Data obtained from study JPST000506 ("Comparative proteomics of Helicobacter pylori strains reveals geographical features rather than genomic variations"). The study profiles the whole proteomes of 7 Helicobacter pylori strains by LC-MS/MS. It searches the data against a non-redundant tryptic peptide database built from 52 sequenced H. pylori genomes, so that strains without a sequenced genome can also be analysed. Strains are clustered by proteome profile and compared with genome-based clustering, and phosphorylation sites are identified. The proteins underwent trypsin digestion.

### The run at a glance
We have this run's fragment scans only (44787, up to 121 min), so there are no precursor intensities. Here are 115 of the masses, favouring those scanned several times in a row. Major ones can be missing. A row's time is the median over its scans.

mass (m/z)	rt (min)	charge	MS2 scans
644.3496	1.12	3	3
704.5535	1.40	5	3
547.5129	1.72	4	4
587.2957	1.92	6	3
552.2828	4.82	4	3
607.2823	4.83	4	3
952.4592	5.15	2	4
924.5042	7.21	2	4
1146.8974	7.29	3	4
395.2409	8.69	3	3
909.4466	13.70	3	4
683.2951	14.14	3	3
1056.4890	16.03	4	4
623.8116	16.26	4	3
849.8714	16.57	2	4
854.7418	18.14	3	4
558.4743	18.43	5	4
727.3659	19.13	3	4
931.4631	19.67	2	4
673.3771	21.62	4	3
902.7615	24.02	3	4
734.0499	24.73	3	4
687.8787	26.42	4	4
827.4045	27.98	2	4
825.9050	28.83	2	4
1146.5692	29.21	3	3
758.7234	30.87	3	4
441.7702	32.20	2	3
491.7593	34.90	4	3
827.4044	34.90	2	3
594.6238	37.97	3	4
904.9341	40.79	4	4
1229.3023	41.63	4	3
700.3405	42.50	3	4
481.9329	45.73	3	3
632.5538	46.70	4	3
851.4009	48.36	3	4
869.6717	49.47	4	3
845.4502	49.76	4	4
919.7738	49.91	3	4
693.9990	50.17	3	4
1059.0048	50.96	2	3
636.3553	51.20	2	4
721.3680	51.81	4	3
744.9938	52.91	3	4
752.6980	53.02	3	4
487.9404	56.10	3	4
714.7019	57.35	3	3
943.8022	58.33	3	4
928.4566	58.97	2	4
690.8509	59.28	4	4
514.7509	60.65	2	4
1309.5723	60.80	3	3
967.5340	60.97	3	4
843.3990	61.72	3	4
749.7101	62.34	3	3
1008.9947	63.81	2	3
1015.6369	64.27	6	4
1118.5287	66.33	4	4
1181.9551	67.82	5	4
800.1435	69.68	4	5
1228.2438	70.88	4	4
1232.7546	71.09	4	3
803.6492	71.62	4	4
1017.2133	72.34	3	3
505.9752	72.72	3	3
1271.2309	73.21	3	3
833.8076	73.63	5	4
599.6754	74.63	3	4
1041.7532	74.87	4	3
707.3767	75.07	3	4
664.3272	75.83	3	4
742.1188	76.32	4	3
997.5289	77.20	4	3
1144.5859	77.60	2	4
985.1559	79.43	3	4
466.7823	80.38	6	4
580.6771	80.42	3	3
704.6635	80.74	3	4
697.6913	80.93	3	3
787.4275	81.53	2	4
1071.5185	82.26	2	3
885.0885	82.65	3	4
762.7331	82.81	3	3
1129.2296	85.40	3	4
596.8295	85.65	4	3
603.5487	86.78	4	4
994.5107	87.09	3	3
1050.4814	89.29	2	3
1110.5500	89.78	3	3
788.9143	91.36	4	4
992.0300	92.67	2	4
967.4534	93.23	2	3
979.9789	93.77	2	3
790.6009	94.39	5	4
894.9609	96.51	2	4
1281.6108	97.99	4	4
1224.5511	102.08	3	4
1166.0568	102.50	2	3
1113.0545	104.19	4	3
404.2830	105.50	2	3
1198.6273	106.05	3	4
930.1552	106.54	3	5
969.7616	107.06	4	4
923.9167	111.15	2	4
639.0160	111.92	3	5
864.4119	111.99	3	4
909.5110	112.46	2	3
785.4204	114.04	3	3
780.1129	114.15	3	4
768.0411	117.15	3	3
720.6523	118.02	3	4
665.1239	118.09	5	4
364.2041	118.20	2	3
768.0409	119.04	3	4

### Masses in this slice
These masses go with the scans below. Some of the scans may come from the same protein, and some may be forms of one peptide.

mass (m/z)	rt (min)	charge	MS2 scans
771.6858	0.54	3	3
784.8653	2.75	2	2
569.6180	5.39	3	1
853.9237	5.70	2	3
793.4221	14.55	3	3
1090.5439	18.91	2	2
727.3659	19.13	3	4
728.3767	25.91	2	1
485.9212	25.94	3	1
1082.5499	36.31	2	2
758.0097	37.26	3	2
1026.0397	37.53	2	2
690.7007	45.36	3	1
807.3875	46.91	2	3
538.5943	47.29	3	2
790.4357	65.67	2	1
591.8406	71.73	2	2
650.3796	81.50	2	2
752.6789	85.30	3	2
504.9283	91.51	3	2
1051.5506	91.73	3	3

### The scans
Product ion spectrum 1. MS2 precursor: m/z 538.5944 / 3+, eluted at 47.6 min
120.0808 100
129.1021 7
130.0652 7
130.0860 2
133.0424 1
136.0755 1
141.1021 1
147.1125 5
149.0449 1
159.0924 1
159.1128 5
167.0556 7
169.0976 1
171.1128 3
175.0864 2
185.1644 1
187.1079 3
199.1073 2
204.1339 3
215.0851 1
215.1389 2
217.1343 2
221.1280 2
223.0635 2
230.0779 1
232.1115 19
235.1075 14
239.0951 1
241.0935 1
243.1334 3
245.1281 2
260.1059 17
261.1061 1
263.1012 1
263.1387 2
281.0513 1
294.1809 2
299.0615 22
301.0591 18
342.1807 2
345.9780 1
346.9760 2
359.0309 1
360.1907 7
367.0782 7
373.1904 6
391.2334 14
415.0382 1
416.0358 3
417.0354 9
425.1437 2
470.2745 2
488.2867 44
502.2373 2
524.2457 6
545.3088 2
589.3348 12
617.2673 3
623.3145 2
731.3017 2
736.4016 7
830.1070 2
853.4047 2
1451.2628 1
Candidates, best first:
#1 C(+57.02)VIEDNFFTPPFK (very high, 99%)
Protein: Urease accessory protein UreH (ureH, Q09067)
Annotated peaks: [(120.0808, "immonium F"), (129.1021, "y1-18"), (130.0860, "y1-17"), (133.0424, "a1"), (147.1125, "y1"), (171.1128, "internal-TP-28"), (199.1073, "internal-TP"), (215.1389, "internal-IE-28"), (217.1343, "internal-PF-28"), (230.0779, "internal-DN"), (232.1115, "a2"), (243.1334, "internal-IE"), (245.1281, "internal-PF"), (260.1059, "b2"), (261.1061, "b2 isotope"), (294.1809, "y2"), (342.1807, "internal-PPF"), (360.1907, "y6-17^2"), (373.1904, "b3"), (391.2334, "y3"), (470.2745, "y4-18"), (488.2867, "y4"), (502.2373, "b4"), (589.3348, "y5"), (731.3017, "b6"), (736.4016, "y6")]

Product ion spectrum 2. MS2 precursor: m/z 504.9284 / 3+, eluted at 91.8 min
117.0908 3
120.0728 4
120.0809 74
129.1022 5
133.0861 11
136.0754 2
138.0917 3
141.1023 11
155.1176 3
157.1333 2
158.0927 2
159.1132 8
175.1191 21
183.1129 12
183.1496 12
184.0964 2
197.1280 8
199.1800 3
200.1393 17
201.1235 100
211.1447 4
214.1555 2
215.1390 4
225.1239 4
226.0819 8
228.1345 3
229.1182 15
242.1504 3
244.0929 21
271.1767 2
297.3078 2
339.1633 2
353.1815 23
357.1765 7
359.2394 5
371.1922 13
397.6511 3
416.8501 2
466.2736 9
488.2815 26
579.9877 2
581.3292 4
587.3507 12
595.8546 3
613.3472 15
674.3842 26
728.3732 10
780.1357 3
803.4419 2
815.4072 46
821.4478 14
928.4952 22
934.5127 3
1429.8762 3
Candidates, best first:
#1 DLENIISDFYKR (very high, 99%)
Protein: Isoprenyl transferase (uppS, P55984)
Annotated peaks: [(120.0809, "immonium F"), (136.0754, "immonium Y"), (158.0927, "y1-17"), (175.1191, "y1"), (200.1393, "internal-NI-28"), (201.1235, "a2"), (226.0819, "internal-EN-18"), (228.1345, "internal-NI"), (229.1182, "b2"), (244.0929, "internal-EN"), (339.1633, "internal-LEN-18"), (357.1765, "internal-LEN"), (466.2736, "y3"), (613.3472, "y4"), (728.3732, "y5"), (815.4072, "y6"), (928.4952, "y7")]

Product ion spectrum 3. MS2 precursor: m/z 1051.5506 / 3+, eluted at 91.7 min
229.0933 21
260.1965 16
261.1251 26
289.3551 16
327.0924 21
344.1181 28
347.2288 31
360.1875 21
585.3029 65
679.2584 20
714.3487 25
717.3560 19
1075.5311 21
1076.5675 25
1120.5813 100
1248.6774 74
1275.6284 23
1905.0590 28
Candidates, best first:
#1 NNDKIEFLTPYVVEEIKGDASGVSSLSIK (high, 90%)
Protein: Thioredoxin reductase (trxB, P56431)
Annotated peaks: [(229.0933, "b2"), (260.1965, "y2"), (261.1251, "internal-PY"), (327.0924, "b3-17"), (344.1181, "b3"), (347.2288, "y3"), (360.1875, "internal-PYV"), (585.3029, "b5"), (714.3487, "b6"), (1075.5311, "b9"), (1120.5813, "y12"), (1248.6774, "y13")]

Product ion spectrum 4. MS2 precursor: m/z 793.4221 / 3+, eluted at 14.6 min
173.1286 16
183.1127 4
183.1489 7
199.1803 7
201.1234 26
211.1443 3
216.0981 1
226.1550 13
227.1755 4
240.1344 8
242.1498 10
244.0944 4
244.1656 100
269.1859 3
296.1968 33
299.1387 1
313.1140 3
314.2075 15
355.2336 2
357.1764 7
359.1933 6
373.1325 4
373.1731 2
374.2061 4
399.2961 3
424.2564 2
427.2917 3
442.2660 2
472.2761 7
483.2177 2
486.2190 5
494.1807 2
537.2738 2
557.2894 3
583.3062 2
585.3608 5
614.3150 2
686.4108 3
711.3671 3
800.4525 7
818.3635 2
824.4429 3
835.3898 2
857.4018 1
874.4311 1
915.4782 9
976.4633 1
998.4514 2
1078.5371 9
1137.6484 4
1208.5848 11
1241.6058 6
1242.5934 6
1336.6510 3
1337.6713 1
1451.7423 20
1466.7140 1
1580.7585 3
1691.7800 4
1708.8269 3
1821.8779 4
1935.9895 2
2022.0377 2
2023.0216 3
Candidates, best first:
#1 ISILQDEKPIYYDNTILDPK (very high, 99%)
Protein: Urease accessory protein UreH (ureH, Q09067)
Annotated peaks: [(173.1286, "a2"), (183.1127, "b2-18"), (183.1489, "internal-PI-28"), (199.1803, "internal-IL-28"), (201.1234, "b2"), (211.1443, "internal-PI"), (216.0981, "internal-NT"), (226.1550, "y2-18"), (227.1755, "internal-IL"), (242.1498, "internal-LQ"), (244.0944, "internal-QD"), (244.1656, "y2"), (296.1968, "b3-18"), (314.2075, "b3"), (355.2336, "internal-ILQ"), (357.1764, "internal-LQD"), (359.1933, "y3"), (373.1325, "internal-QDE"), (373.1731, "internal-DEK"), (374.2061, "internal-PIY"), (399.2961, "a4"), (427.2917, "b4"), (442.2660, "internal-SILQ"), (472.2761, "y4"), (486.2190, "internal-LQDE"), (494.1807, "internal-YDNT"), (537.2738, "internal-PIYY"), (585.3608, "y5"), (686.4108, "y6"), (800.4525, "y7"), (915.4782, "y8"), (1078.5371, "y9"), (1137.6484, "b10"), (1241.6058, "y10"), (1242.5934, "y10 isotope"), (1337.6713, "y11-17"), (1451.7423, "y12")]

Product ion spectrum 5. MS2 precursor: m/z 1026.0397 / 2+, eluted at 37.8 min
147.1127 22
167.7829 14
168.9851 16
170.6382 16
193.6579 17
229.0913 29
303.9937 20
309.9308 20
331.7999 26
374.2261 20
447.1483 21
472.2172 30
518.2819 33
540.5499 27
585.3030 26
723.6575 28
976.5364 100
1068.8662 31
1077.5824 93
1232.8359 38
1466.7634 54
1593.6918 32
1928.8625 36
Against scan 3, the neutral mass is about 1101.57 Da lighter. The peaks in common include that scan's b2 and b5. Moved by the same mass: scan 3's y13 to 147.1127 (y1 here).
Candidates, best first:
#1 NNDKIEFLTPYVVEEIK (high, 90%)
Protein: Thioredoxin reductase (trxB, P56431)
Annotated peaks: [(147.1127, "y1"), (229.0913, "b2"), (472.2172, "b4"), (518.2819, "y4"), (585.3030, "b5"), (976.5364, "y8"), (1077.5824, "y9"), (1466.7634, "y12")]

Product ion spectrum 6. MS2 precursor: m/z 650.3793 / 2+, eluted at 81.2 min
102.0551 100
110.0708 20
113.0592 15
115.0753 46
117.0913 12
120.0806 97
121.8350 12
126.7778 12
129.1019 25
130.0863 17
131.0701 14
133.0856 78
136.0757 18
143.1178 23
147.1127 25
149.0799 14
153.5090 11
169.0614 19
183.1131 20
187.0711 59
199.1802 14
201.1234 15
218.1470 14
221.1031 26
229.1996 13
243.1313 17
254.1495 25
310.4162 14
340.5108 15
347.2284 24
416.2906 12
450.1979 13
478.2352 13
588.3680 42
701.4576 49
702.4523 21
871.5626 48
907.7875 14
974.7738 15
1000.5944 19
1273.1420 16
Candidates, best first:
#1 EGLEGIIIQSLK (very high, 99%)
Protein: HAAAP family serine/threonine permease (BB432_06575, A0AAX0RJH8)
Annotated peaks: [(102.0551, "a1"), (129.1019, "y1-18"), (130.0863, "y1-17"), (147.1127, "y1"), (169.0614, "b2-18"), (187.0711, "b2"), (347.2284, "y3"), (588.3680, "y5"), (701.4576, "y6"), (702.4523, "y6 isotope"), (871.5626, "y8"), (1000.5944, "y9")]

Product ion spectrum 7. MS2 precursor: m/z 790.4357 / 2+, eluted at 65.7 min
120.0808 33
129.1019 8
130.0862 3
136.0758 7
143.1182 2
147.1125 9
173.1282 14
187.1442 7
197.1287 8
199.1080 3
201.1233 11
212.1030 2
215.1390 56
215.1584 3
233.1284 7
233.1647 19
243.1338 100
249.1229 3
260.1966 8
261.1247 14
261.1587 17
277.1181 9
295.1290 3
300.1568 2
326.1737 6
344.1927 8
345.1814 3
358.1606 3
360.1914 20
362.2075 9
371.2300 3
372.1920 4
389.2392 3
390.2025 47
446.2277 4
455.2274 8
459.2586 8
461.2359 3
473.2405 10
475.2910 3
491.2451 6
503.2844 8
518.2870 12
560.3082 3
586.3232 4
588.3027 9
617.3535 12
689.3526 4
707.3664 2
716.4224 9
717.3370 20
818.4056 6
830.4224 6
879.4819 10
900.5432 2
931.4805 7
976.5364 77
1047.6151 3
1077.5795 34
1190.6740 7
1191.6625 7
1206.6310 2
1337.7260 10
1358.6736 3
Relative to scan 5, the neutral mass is about 471.21 Da lighter. Shared peaks include that scan's y1, y4, y8 and y9.
Candidates, best first:
#1 IEFLTPYVVEEIK (very high, 99%)
Protein: Thioredoxin reductase (trxB, P56431)
Annotated peaks: [(120.0808, "immonium F"), (129.1019, "y1-18"), (130.0862, "y1-17"), (136.0758, "immonium Y"), (147.1125, "y1"), (199.1080, "internal-TP"), (215.1390, "a2"), (233.1284, "internal-PY-28"), (233.1647, "internal-FL-28"), (243.1338, "b2"), (249.1229, "internal-EF-28"), (260.1966, "y2"), (261.1247, "internal-PY"), (261.1587, "internal-FL"), (277.1181, "internal-EF"), (358.1606, "internal-VEE"), (360.1914, "internal-PYV"), (362.2075, "a3"), (371.2300, "y3-18"), (372.1920, "b3-18"), (389.2392, "y3"), (390.2025, "b3"), (459.2586, "internal-FLTP"), (461.2359, "internal-TPYV"), (475.2910, "a4"), (491.2451, "internal-EFLT"), (503.2844, "b4"), (518.2870, "y4"), (586.3232, "b5-18"), (588.3027, "internal-PYVVE"), (617.3535, "y5"), (716.4224, "y6"), (717.3370, "internal-PYVVEE"), (879.4819, "y7"), (976.5364, "y8"), (1077.5795, "y9"), (1190.6740, "y10"), (1191.6625, "y10 isotope"), (1337.7260, "y11")]

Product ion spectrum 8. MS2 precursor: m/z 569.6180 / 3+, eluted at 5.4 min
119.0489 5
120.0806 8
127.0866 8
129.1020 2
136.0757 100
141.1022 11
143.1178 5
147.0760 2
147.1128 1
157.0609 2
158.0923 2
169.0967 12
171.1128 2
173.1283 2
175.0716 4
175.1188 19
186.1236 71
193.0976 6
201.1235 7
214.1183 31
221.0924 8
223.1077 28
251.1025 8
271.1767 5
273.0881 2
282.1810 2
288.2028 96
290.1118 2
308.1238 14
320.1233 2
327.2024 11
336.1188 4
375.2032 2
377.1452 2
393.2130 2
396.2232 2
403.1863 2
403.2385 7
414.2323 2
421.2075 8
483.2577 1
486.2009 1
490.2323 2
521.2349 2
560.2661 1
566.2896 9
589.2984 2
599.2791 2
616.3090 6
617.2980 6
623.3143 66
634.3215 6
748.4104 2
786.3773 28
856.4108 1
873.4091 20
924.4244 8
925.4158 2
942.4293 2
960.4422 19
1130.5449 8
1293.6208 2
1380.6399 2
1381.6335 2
Candidates, best first:
#1 NVISYGLSSYGYDIR (very high, 99%)
Protein: dCTP deaminase (dcd, Q9ZKD0)
Annotated peaks: [(136.0757, "immonium Y"), (143.1178, "internal-GL-28"), (147.0760, "internal-SS-28"), (157.0609, "internal-SS-18"), (158.0923, "y1-17"), (171.1128, "internal-GL"), (173.1283, "internal-IS-28"), (175.0716, "internal-SS"), (175.1188, "y1"), (186.1236, "a2"), (193.0976, "internal-YG-28"), (201.1235, "internal-IS"), (214.1183, "b2"), (221.0924, "internal-YG"), (223.1077, "internal-SY-28"), (251.1025, "internal-SY"), (271.1767, "y2-17"), (288.2028, "y2"), (290.1118, "internal-SYG-18"), (308.1238, "internal-SYG"), (327.2024, "b3"), (336.1188, "internal-GYD"), (396.2232, "b4-18"), (414.2323, "b4"), (421.2075, "internal-ISYG"), (560.2661, "b5-17"), (566.2896, "y4"), (616.3090, "b6-18"), (617.2980, "b6-17"), (623.3143, "y5"), (634.3215, "b6"), (786.3773, "y6"), (873.4091, "y7"), (942.4293, "y8-18"), (960.4422, "y8"), (1130.5449, "y10"), (1293.6208, "y11"), (1380.6399, "y12"), (1381.6335, "y12 isotope")]

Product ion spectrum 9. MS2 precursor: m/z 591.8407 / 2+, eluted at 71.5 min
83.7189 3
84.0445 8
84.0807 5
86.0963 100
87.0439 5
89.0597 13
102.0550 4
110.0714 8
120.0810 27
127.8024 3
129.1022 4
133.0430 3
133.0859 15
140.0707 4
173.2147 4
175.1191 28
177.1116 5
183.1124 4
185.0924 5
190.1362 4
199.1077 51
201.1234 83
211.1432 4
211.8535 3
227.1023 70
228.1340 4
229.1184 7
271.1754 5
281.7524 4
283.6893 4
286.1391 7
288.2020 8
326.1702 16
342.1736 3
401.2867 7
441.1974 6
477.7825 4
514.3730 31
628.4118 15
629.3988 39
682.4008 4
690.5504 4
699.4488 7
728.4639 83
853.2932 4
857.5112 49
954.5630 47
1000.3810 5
Candidates, best first:
#1 DLPEVDLLLR (very high, 99%)
Protein: Isoprenyl transferase (uppS, P55984)
Annotated peaks: [(84.0445, "immonium E-18"), (86.0963, "immonium L/I"), (102.0550, "immonium E"), (175.1191, "y1"), (199.1077, "internal-PE-28"), (201.1234, "a2"), (211.1432, "internal-LP"), (227.1023, "internal-PE"), (229.1184, "b2"), (271.1754, "y2-17"), (288.2020, "y2"), (326.1702, "b3"), (401.2867, "y3"), (441.1974, "internal-PEVD"), (477.7825, "y8^2"), (514.3730, "y4"), (629.3988, "y5"), (728.4639, "y6"), (857.5112, "y7"), (954.5630, "y8")]

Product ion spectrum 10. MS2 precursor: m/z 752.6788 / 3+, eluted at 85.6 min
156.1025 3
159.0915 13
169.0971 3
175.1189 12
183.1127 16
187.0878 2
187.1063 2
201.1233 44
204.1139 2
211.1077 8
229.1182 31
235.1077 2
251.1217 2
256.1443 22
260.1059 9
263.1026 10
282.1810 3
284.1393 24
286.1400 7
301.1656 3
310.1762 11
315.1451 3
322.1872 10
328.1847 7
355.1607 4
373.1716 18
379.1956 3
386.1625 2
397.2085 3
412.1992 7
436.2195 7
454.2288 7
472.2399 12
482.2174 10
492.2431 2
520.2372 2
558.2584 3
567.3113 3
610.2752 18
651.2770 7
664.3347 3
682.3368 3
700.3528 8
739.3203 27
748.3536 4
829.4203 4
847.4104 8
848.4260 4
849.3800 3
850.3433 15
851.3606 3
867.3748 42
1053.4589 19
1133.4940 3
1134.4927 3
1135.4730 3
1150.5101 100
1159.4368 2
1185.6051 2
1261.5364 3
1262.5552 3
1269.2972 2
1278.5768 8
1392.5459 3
Candidates, best first:
#1 EVVSGLDFMQPWQEQC(+57.02)FR (very high, 99%)
Protein: Thioredoxin reductase (trxB, P56431)
Annotated peaks: [(159.0915, "immonium W"), (169.0971, "internal-VS-18"), (175.1189, "y1"), (187.1063, "internal-VS"), (201.1233, "a2"), (211.1077, "b2-18"), (229.1182, "b2"), (235.1077, "internal-DF-28"), (256.1443, "internal-PW-28"), (260.1059, "internal-MQ"), (263.1026, "internal-DF"), (284.1393, "internal-PW"), (286.1400, "internal-GLD"), (310.1762, "b3-18"), (315.1451, "internal-WQ"), (322.1872, "y2"), (328.1847, "b3"), (373.1716, "internal-SGLD"), (386.1625, "internal-QEQ"), (397.2085, "b4-18"), (412.1992, "internal-QPW"), (454.2288, "b5-18"), (472.2399, "b5"), (482.2174, "y3"), (567.3113, "b6-18"), (610.2752, "y4"), (682.3368, "b7-18"), (700.3528, "b7"), (739.3203, "y5"), (847.4104, "b8"), (848.4260, "b8 isotope"), (850.3433, "y6-17"), (851.3606, "y6-17 isotope"), (867.3748, "y6"), (1053.4589, "y7"), (1133.4940, "y8-17"), (1134.4927, "y8-17 isotope"), (1150.5101, "y8"), (1261.5364, "y9-17"), (1262.5552, "y9-17 isotope"), (1278.5768, "y9")]

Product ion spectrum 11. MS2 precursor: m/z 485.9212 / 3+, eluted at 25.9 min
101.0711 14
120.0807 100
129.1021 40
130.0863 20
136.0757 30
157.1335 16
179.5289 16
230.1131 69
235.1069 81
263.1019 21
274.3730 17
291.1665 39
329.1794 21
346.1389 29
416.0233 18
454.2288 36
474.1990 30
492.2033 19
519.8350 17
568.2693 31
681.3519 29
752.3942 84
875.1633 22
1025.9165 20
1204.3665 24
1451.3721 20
Candidates, best first:
#1 DFTQVLALNYGSK (very high, 99%)
Protein: Isoprenyl transferase (uppS, P55984)
Annotated peaks: [(101.0711, "immonium Q"), (120.0807, "immonium F"), (129.1021, "y1-18"), (130.0863, "y1-17"), (136.0757, "immonium Y"), (230.1131, "internal-TQ"), (235.1069, "a2"), (263.1019, "b2"), (291.1665, "y3"), (329.1794, "internal-TQV"), (346.1389, "b3-18"), (454.2288, "y4"), (474.1990, "b4-18"), (492.2033, "b4"), (568.2693, "y5"), (681.3519, "y6"), (752.3942, "y7")]

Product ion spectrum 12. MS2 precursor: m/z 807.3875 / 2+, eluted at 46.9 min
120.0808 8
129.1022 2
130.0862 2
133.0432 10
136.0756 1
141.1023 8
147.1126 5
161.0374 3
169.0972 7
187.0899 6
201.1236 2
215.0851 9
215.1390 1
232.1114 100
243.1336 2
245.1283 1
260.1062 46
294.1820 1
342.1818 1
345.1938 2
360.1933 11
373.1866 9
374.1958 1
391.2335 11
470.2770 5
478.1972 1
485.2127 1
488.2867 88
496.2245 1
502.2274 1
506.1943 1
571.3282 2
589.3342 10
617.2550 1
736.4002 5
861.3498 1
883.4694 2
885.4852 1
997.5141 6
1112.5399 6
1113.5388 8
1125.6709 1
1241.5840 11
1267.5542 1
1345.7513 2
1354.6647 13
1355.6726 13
The same neutral mass as scan 1, in a different charge state. The peaks in common include that scan's b3, b4, y1, y2, y3, y4, y5 and y6.
Candidates, best first:
#1 C(+57.02)VIEDNFFTPPFK (very high, 99%)
Protein: Urease accessory protein UreH (ureH, Q09067)
Annotated peaks: [(120.0808, "immonium F"), (129.1022, "y1-18"), (130.0862, "y1-17"), (133.0432, "a1"), (147.1126, "y1"), (215.1390, "internal-IE-28"), (232.1114, "a2"), (243.1336, "internal-IE"), (245.1283, "internal-PF"), (260.1062, "b2"), (294.1820, "y2"), (342.1818, "internal-PPF"), (345.1938, "a3"), (360.1933, "y6-17^2"), (373.1866, "b3"), (374.1958, "b3 isotope"), (391.2335, "y3"), (470.2770, "y4-18"), (488.2867, "y4"), (502.2274, "b4"), (506.1943, "internal-EDNF"), (571.3282, "y5-18"), (589.3342, "y5"), (617.2550, "b5"), (736.4002, "y6"), (861.3498, "b7-17"), (883.4694, "y7"), (997.5141, "y8"), (1112.5399, "y9"), (1241.5840, "y10"), (1354.6647, "y11"), (1355.6726, "y11 isotope")]

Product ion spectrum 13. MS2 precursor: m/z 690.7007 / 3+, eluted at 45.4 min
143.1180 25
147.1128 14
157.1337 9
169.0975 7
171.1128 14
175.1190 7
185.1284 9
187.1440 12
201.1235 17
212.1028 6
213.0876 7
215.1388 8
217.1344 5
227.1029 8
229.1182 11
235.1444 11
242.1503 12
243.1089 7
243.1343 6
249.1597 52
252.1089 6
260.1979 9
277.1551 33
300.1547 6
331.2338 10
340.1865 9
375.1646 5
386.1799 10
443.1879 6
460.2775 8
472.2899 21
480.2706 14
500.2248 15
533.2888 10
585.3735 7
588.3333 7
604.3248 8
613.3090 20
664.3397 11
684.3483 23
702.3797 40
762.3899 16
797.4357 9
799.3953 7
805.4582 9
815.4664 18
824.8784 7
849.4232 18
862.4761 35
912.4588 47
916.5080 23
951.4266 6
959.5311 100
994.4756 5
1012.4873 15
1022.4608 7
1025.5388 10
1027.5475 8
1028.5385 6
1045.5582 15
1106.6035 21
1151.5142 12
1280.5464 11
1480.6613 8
Candidates, best first:
#1 TFHNIALDIETLNQEALK (very high, 99%)
Protein: 1,4-dihydroxy-6-naphtoate synthase (mqnD, A0AB73RZP1)
Annotated peaks: [(147.1128, "y1"), (260.1979, "y2"), (300.1547, "internal-ALD"), (331.2338, "y3"), (386.1799, "b3"), (443.1879, "internal-NQEA"), (460.2775, "y4"), (500.2248, "b4"), (588.3333, "y5"), (613.3090, "b5"), (684.3483, "b6"), (702.3797, "y6"), (797.4357, "b7"), (815.4664, "y7"), (912.4588, "b8"), (916.5080, "y8"), (1025.5388, "b9"), (1027.5475, "y9-18"), (1028.5385, "y9-17"), (1045.5582, "y9")]
Likely also present: VYPELVTC(+57.02)VYSGTAMLNR (3+, m/z 691.68): y1 175.1190, y4 533.2888, y5 604.3248, y7 762.3899, y8 849.4232, y9 1012.4873

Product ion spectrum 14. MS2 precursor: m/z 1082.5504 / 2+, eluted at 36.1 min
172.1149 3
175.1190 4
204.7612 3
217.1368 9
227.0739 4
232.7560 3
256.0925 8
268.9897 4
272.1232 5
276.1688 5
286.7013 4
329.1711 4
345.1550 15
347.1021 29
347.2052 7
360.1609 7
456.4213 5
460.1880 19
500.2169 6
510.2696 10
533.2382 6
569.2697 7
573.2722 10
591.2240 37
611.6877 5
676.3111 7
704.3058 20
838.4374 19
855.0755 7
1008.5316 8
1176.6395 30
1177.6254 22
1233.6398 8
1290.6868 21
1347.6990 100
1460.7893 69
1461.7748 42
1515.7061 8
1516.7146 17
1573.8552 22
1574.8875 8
Candidates, best first:
#1 MIDC(+57.02)AIIGGGPAGLSAGLYATR (very high, 99%)
Protein: Thioredoxin reductase (trxB, P56431)
Annotated peaks: [(175.1190, "y1"), (217.1368, "a2"), (276.1688, "y2"), (345.1550, "internal-C(+57.02)AI"), (347.1021, "internal-DC(+57.02)A"), (347.2052, "y3"), (360.1609, "b3"), (460.1880, "internal-IDC(+57.02)A"), (510.2696, "y4"), (591.2240, "b5"), (676.3111, "a6"), (704.3058, "b6"), (838.4374, "y8"), (1008.5316, "y10"), (1176.6395, "y12"), (1177.6254, "y12 isotope"), (1233.6398, "y13"), (1290.6868, "y14"), (1347.6990, "y15"), (1460.7893, "y16"), (1461.7748, "y16 isotope"), (1573.8552, "y17")]

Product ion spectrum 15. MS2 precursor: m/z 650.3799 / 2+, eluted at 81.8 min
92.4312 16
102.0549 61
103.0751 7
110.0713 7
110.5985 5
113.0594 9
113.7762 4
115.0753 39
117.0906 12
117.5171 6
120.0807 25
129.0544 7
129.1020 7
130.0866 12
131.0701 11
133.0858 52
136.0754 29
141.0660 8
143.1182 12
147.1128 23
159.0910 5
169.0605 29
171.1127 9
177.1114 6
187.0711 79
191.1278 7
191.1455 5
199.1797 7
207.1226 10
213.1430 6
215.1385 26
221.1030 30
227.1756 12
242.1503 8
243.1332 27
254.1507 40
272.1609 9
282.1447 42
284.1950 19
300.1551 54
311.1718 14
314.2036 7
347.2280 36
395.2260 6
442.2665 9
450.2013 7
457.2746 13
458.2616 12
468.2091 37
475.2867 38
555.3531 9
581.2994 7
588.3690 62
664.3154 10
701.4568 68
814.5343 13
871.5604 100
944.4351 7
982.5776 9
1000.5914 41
The same precursor as scan 6. Recurring here: scan 6's b2, y1, y3, y5, y6 and y8.
Candidates, best first:
#1 EGLEGIIIQSLK (very high, 99%)
Protein: HAAAP family serine/threonine permease (BB432_06575, A0AAX0RJH8)
Annotated peaks: [(102.0549, "a1"), (129.1020, "y1-18"), (130.0866, "y1-17"), (143.1182, "internal-GL-28"), (147.1128, "y1"), (169.0605, "b2-18"), (171.1127, "internal-GL"), (187.0711, "b2"), (199.1797, "internal-II-28"), (215.1385, "internal-LE-28"), (227.1756, "internal-II"), (242.1503, "internal-IQ"), (243.1332, "internal-LE"), (272.1609, "a3"), (282.1447, "b3-18"), (284.1950, "internal-GII"), (300.1551, "b3"), (347.2280, "y3"), (442.2665, "internal-IIQS"), (457.2746, "y4-18"), (458.2616, "y4-17"), (468.2091, "b5-18"), (475.2867, "y4"), (588.3690, "y5"), (701.4568, "y6"), (814.5343, "y7"), (871.5604, "y8")]

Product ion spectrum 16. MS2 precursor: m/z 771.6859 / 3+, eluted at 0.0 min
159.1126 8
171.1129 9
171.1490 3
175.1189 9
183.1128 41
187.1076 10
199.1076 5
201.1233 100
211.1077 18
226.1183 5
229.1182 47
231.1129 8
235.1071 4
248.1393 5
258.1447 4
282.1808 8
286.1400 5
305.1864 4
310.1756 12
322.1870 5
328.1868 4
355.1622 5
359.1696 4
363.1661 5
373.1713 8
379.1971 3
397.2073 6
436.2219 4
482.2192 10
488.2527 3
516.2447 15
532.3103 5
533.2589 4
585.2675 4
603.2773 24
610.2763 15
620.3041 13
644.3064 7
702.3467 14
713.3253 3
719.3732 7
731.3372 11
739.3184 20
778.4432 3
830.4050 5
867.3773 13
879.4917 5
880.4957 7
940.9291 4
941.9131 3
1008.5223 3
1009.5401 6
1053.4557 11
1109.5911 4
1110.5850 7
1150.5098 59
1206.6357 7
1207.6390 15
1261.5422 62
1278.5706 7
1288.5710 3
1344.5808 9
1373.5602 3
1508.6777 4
Candidates, best first:
#1 EVVSGLDFM(+57.02)QPWQEQC(+57.02)FR (low, 40%)
#2 EVVSGLD(+57.02)FMQPWQEQC(+57.02)FR (very low, 15%)
Positional isomers that this scan does not fully resolve.
Protein: Thioredoxin reductase (trxB, P56431), if the peptide is right
Annotated peaks under the best match: [(159.1126, "internal-VS-28"), (171.1129, "internal-GL"), (175.1189, "y1"), (187.1076, "internal-VS"), (201.1233, "a2"), (211.1077, "b2-18"), (226.1183, "internal-QP"), (229.1182, "b2"), (258.1447, "internal-SGL"), (286.1400, "internal-GLD"), (310.1756, "b3-18"), (322.1870, "y2"), (328.1868, "b3"), (373.1713, "internal-SGLD"), (397.2073, "b4-18"), (482.2192, "y3"), (610.2763, "y4"), (739.3184, "y5"), (867.3773, "y6"), (1053.4557, "y7"), (1150.5098, "y8"), (1261.5422, "y9-17"), (1278.5706, "y9")]

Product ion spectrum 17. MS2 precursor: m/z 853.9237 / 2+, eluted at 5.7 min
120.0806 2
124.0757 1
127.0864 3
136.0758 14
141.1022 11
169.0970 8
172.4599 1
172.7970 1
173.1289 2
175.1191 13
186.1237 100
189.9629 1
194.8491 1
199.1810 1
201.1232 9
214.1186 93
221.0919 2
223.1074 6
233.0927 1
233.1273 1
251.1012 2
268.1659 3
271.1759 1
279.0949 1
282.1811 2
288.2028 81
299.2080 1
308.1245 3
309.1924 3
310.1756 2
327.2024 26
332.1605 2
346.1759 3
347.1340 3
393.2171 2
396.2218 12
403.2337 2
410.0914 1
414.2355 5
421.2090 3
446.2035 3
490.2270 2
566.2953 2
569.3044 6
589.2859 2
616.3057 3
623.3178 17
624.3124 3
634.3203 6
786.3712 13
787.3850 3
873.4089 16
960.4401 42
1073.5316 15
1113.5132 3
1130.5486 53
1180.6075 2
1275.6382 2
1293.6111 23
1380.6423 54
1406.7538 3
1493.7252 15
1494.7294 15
The same neutral mass as scan 8, in a different charge state and at about the same time. Recurring here: scan 8's y4, y5, y6, y7, y8, y10, y11 and y12.
Candidates, best first:
#1 NVISYGLSSYGYDIR (very high, 99%)
Protein: dCTP deaminase (dcd, Q9ZKD0)
Annotated peaks: [(136.0758, "immonium Y"), (173.1289, "internal-IS-28"), (175.1191, "y1"), (186.1237, "a2"), (201.1232, "internal-IS"), (214.1186, "b2"), (221.0919, "internal-YG"), (223.1074, "internal-SY-28"), (233.0927, "internal-SY-18"), (251.1012, "internal-SY"), (271.1759, "y2-17"), (279.0949, "internal-YD"), (288.2028, "y2"), (299.2080, "a3"), (308.1245, "internal-SYG"), (309.1924, "b3-18"), (310.1756, "b3-17"), (327.2024, "b3"), (396.2218, "b4-18"), (403.2337, "y3"), (414.2355, "b4"), (421.2090, "internal-ISYG"), (566.2953, "y4"), (616.3057, "b6-18"), (623.3178, "y5"), (624.3124, "y5 isotope"), (634.3203, "b6"), (786.3712, "y6"), (787.3850, "y6 isotope"), (873.4089, "y7"), (960.4401, "y8"), (1073.5316, "y9"), (1113.5132, "y10-17"), (1130.5486, "y10"), (1293.6111, "y11"), (1380.6423, "y12"), (1493.7252, "y13"), (1494.7294, "y13 isotope")]

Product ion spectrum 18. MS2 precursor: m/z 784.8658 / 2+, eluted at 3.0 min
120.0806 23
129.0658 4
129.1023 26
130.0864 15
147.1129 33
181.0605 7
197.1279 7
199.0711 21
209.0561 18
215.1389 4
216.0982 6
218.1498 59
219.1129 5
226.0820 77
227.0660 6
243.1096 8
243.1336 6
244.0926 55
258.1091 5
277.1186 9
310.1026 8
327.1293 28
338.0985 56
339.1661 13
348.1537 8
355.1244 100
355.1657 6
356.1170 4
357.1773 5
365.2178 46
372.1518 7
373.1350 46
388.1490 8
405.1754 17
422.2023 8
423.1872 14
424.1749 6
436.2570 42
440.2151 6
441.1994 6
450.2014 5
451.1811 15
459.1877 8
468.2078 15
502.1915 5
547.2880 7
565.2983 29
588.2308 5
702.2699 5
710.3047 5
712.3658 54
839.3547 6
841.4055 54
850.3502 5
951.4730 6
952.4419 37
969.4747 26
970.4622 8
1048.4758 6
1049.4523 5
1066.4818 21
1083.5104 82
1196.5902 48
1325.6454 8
Candidates, best first:
#1 ENELNQEFEAFAK (very high, 99%)
Protein: ATP F0F1 synthase subunit B (HGK51_05410, A0ABD7CD05)
Annotated peaks: [(120.0806, "immonium F"), (129.1023, "y1-18"), (130.0864, "y1-17"), (147.1129, "y1"), (215.1389, "internal-EL-28"), (216.0982, "a2"), (218.1498, "y2"), (219.1129, "internal-AF"), (226.0820, "b2-18"), (227.0660, "b2-17"), (243.1096, "internal-NQ"), (243.1336, "internal-EL"), (244.0926, "b2"), (258.1091, "internal-QE"), (277.1186, "internal-EF"), (339.1661, "internal-NEL-18"), (348.1537, "internal-FEA"), (355.1244, "b3-18"), (357.1773, "internal-NEL"), (365.2178, "y3"), (372.1518, "internal-NQE"), (373.1350, "b3"), (405.1754, "internal-QEF"), (436.2570, "y4"), (468.2078, "b4-18"), (547.2880, "y5-18"), (565.2983, "y5"), (710.3047, "b6-18"), (712.3658, "y6"), (839.3547, "b7-18"), (841.4055, "y7"), (952.4419, "y8-17"), (969.4747, "y8"), (970.4622, "y8 isotope"), (1066.4818, "y9-17"), (1083.5104, "y9"), (1196.5902, "y10"), (1325.6454, "y11")]

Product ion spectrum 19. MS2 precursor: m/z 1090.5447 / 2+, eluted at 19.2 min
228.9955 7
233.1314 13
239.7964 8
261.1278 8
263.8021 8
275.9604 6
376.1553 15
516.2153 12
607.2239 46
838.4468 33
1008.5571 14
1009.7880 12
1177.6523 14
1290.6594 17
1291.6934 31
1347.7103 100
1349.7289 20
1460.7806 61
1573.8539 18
Compared with scan 14, this peptide measures about 15.99 Da heavier. The peaks in common include scan 14's y8, y15, y16 and y17. Moved by the same mass: that scan's b3 to 376.1553, b5 to 607.2239.
Candidates, best first:
#1 M(+15.99)IDC(+57.02)AIIGGGPAGLSAGLYATR (high, 90%)
Protein: Thioredoxin reductase (trxB, P56431)
Annotated peaks: [(233.1314, "a2"), (261.1278, "b2"), (376.1553, "b3"), (607.2239, "b5"), (838.4468, "y8"), (1008.5571, "y10"), (1347.7103, "y15"), (1460.7806, "y16"), (1573.8539, "y17")]

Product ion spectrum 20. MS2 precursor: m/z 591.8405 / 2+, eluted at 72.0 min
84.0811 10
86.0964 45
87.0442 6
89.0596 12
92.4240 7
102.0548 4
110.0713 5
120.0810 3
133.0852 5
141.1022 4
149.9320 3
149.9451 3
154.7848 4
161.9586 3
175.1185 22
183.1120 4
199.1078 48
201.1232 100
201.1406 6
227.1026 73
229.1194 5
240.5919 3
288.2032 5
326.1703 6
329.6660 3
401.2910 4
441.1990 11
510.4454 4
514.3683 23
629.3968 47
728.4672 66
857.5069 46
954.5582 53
The same precursor as scan 9. Shared peaks include scan 9's y1, y2, y3, y4, y5, y6, y7 and y8.
Candidates, best first:
#1 DLPEVDLLLR (very high, 99%)
Protein: Isoprenyl transferase (uppS, P55984)
Annotated peaks: [(86.0964, "immonium L/I"), (102.0548, "immonium E"), (175.1185, "y1"), (199.1078, "internal-PE-28"), (201.1232, "a2"), (227.1026, "internal-PE"), (229.1194, "b2"), (288.2032, "y2"), (326.1703, "b3"), (401.2910, "y3"), (441.1990, "internal-PEVD"), (514.3683, "y4"), (629.3968, "y5"), (728.4672, "y6"), (857.5069, "y7"), (954.5582, "y8")]

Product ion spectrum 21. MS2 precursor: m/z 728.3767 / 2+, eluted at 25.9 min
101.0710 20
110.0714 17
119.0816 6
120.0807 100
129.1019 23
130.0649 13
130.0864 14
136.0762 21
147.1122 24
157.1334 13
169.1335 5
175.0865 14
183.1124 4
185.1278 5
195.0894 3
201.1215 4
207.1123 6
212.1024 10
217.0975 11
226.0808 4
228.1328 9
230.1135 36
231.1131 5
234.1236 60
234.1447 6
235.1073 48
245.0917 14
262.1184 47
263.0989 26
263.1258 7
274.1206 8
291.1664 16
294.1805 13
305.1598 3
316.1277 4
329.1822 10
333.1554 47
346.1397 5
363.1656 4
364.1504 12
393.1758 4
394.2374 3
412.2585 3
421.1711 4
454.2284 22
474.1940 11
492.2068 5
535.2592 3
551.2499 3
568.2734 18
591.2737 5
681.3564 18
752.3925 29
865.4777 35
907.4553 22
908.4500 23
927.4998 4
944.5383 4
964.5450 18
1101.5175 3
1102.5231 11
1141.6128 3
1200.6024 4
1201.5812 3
Same neutral mass as scan 11, in a different charge state and at about the same time. The peaks in common include scan 11's b2, b4, y3, y4, y5, y6 and y7.
Candidates, best first:
#1 DFTQVLALNYGSK (very high, 99%)
Protein: Isoprenyl transferase (uppS, P55984)
Annotated peaks: [(101.0710, "immonium Q"), (120.0807, "immonium F"), (129.1019, "y1-18"), (130.0864, "y1-17"), (136.0762, "immonium Y"), (147.1122, "y1"), (157.1334, "internal-LA-28"), (185.1278, "internal-LA"), (212.1024, "internal-TQ-18"), (228.1328, "internal-QV"), (230.1135, "internal-TQ"), (231.1131, "internal-TQ isotope"), (234.1447, "y2"), (235.1073, "a2"), (245.0917, "b2-18"), (263.0989, "b2"), (291.1664, "y3"), (329.1822, "internal-TQV"), (346.1397, "b3-18"), (364.1504, "b3"), (412.2585, "internal-QVLA"), (454.2284, "y4"), (474.1940, "b4-18"), (492.2068, "b4"), (551.2499, "y5-17"), (568.2734, "y5"), (591.2737, "b5"), (681.3564, "y6"), (752.3925, "y7"), (865.4777, "y8"), (964.5450, "y9")]

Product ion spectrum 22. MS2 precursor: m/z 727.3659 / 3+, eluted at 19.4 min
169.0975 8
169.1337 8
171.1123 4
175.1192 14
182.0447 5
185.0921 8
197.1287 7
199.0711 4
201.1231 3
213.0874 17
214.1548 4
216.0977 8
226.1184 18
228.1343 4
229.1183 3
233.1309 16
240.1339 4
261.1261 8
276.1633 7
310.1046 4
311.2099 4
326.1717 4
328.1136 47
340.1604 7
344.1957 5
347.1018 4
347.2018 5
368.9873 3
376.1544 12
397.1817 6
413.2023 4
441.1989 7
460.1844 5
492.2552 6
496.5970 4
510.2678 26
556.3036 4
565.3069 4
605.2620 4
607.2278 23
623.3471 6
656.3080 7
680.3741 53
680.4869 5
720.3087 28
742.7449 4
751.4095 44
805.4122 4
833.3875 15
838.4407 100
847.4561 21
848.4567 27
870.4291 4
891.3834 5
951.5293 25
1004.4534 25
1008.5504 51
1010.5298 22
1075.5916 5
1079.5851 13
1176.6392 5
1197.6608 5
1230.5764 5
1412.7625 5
The same neutral mass as scan 19, at another charge and at about the same time. The peaks in common include scan 19's b2, b3, b5, y8 and y10.
Candidates, best first:
#1 M(+15.99)IDC(+57.02)AIIGGGPAGLSAGLYATR (very high, 99%)
Protein: Thioredoxin reductase (trxB, P56431)
Annotated peaks: [(169.0975, "internal-PA"), (171.1123, "internal-IG"), (175.1192, "y1"), (197.1287, "b2-64"), (201.1231, "internal-LS"), (216.0977, "internal-SAG"), (226.1184, "internal-GPA"), (228.1343, "internal-IGG"), (229.1183, "internal-ID"), (233.1309, "a2"), (261.1261, "b2"), (276.1633, "y2"), (347.1018, "internal-DC(+57.02)A"), (347.2018, "y3"), (376.1544, "b3"), (460.1844, "internal-IDC(+57.02)A"), (492.2552, "y4-18"), (510.2678, "y4"), (607.2278, "b5"), (623.3471, "y5"), (656.3080, "b6-64"), (680.3741, "y6"), (720.3087, "b6"), (751.4095, "y7"), (833.3875, "b7"), (838.4407, "y8"), (951.5293, "y9"), (1004.4534, "b10"), (1008.5504, "y10"), (1079.5851, "y11"), (1176.6392, "y12")]

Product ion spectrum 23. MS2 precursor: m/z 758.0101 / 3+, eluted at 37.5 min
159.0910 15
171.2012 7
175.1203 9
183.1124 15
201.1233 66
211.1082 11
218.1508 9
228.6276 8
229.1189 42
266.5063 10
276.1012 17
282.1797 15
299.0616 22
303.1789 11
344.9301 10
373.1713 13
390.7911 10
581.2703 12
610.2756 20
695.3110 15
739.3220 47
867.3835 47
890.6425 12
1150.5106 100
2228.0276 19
Against scan 10, this peptide measures about 15.99 Da heavier. The peaks in common include scan 10's b2, y1, y4, y5, y6 and y8.
Candidates, best first:
#1 EVVSGLDFM(+15.99)QPWQEQC(+57.02)FR (high, 90%)
Protein: Thioredoxin reductase (trxB, P56431)
Annotated peaks: [(159.0910, "immonium W"), (175.1203, "y1"), (201.1233, "a2"), (211.1082, "b2-18"), (229.1189, "b2"), (276.1012, "internal-M(+15.99)Q"), (373.1713, "internal-SGLD"), (610.2756, "y4"), (739.3220, "y5"), (867.3835, "y6"), (1150.5106, "y8")]

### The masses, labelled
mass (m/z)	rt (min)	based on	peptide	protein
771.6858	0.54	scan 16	EVVSGLDFM(+57.02)QPWQEQC(+57.02)FR (only a guess)	trxB, if the peptide is right
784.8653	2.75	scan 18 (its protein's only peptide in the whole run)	ENELNQEFEAFAK	ATP F0F1 synthase subunit B (A0ABD7CD05) (rests on one peptide)
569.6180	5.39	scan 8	NVISYGLSSYGYDIR	dcd
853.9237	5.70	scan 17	NVISYGLSSYGYDIR	dcd
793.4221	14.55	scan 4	ISILQDEKPIYYDNTILDPK	ureH
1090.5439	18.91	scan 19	M(+15.99)IDC(+57.02)AIIGGGPAGLSAGLYATR	trxB
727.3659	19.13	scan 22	M(+15.99)IDC(+57.02)AIIGGGPAGLSAGLYATR	trxB
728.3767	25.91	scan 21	DFTQVLALNYGSK	uppS
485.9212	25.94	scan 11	DFTQVLALNYGSK	uppS
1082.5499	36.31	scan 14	MIDC(+57.02)AIIGGGPAGLSAGLYATR	trxB
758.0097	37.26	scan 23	EVVSGLDFM(+15.99)QPWQEQC(+57.02)FR	trxB
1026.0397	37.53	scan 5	NNDKIEFLTPYVVEEIK	trxB
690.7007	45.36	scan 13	TFHNIALDIETLNQEALK	mqnD
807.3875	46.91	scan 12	C(+57.02)VIEDNFFTPPFK	ureH
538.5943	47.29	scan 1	C(+57.02)VIEDNFFTPPFK	ureH
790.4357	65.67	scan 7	IEFLTPYVVEEIK	trxB
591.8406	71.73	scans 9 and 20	DLPEVDLLLR	uppS
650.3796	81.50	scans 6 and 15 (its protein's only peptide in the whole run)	EGLEGIIIQSLK	HAAAP family serine/threonine permease (A0AAX0RJH8) (rests on one peptide)
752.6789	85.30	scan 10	EVVSGLDFMQPWQEQC(+57.02)FR	trxB
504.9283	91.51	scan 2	DLENIISDFYKR	uppS
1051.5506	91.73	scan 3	NNDKIEFLTPYVVEEIKGDASGVSSLSIK	trxB

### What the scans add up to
- Scans 1, 4 and 12: 2 peptides of Urease accessory protein UreH (ureH, Q09067). These scans cover residues 22-34 and 162-181 of its 265 residues.
- Scans 2, 9, 11, 20 and 21: 3 peptides of Isoprenyl transferase (uppS, P55984). These scans cover residues 123-135, 171-180 and 214-225 of its 234 residues.
- Scans 3, 5, 7, 10, 14, 19, 22 and 23: 5 peptides of Thioredoxin reductase (trxB, P56431). These scans cover residues 1-22, 54-71 and 190-218 of its 311 residues. Scan 16 may belong here too.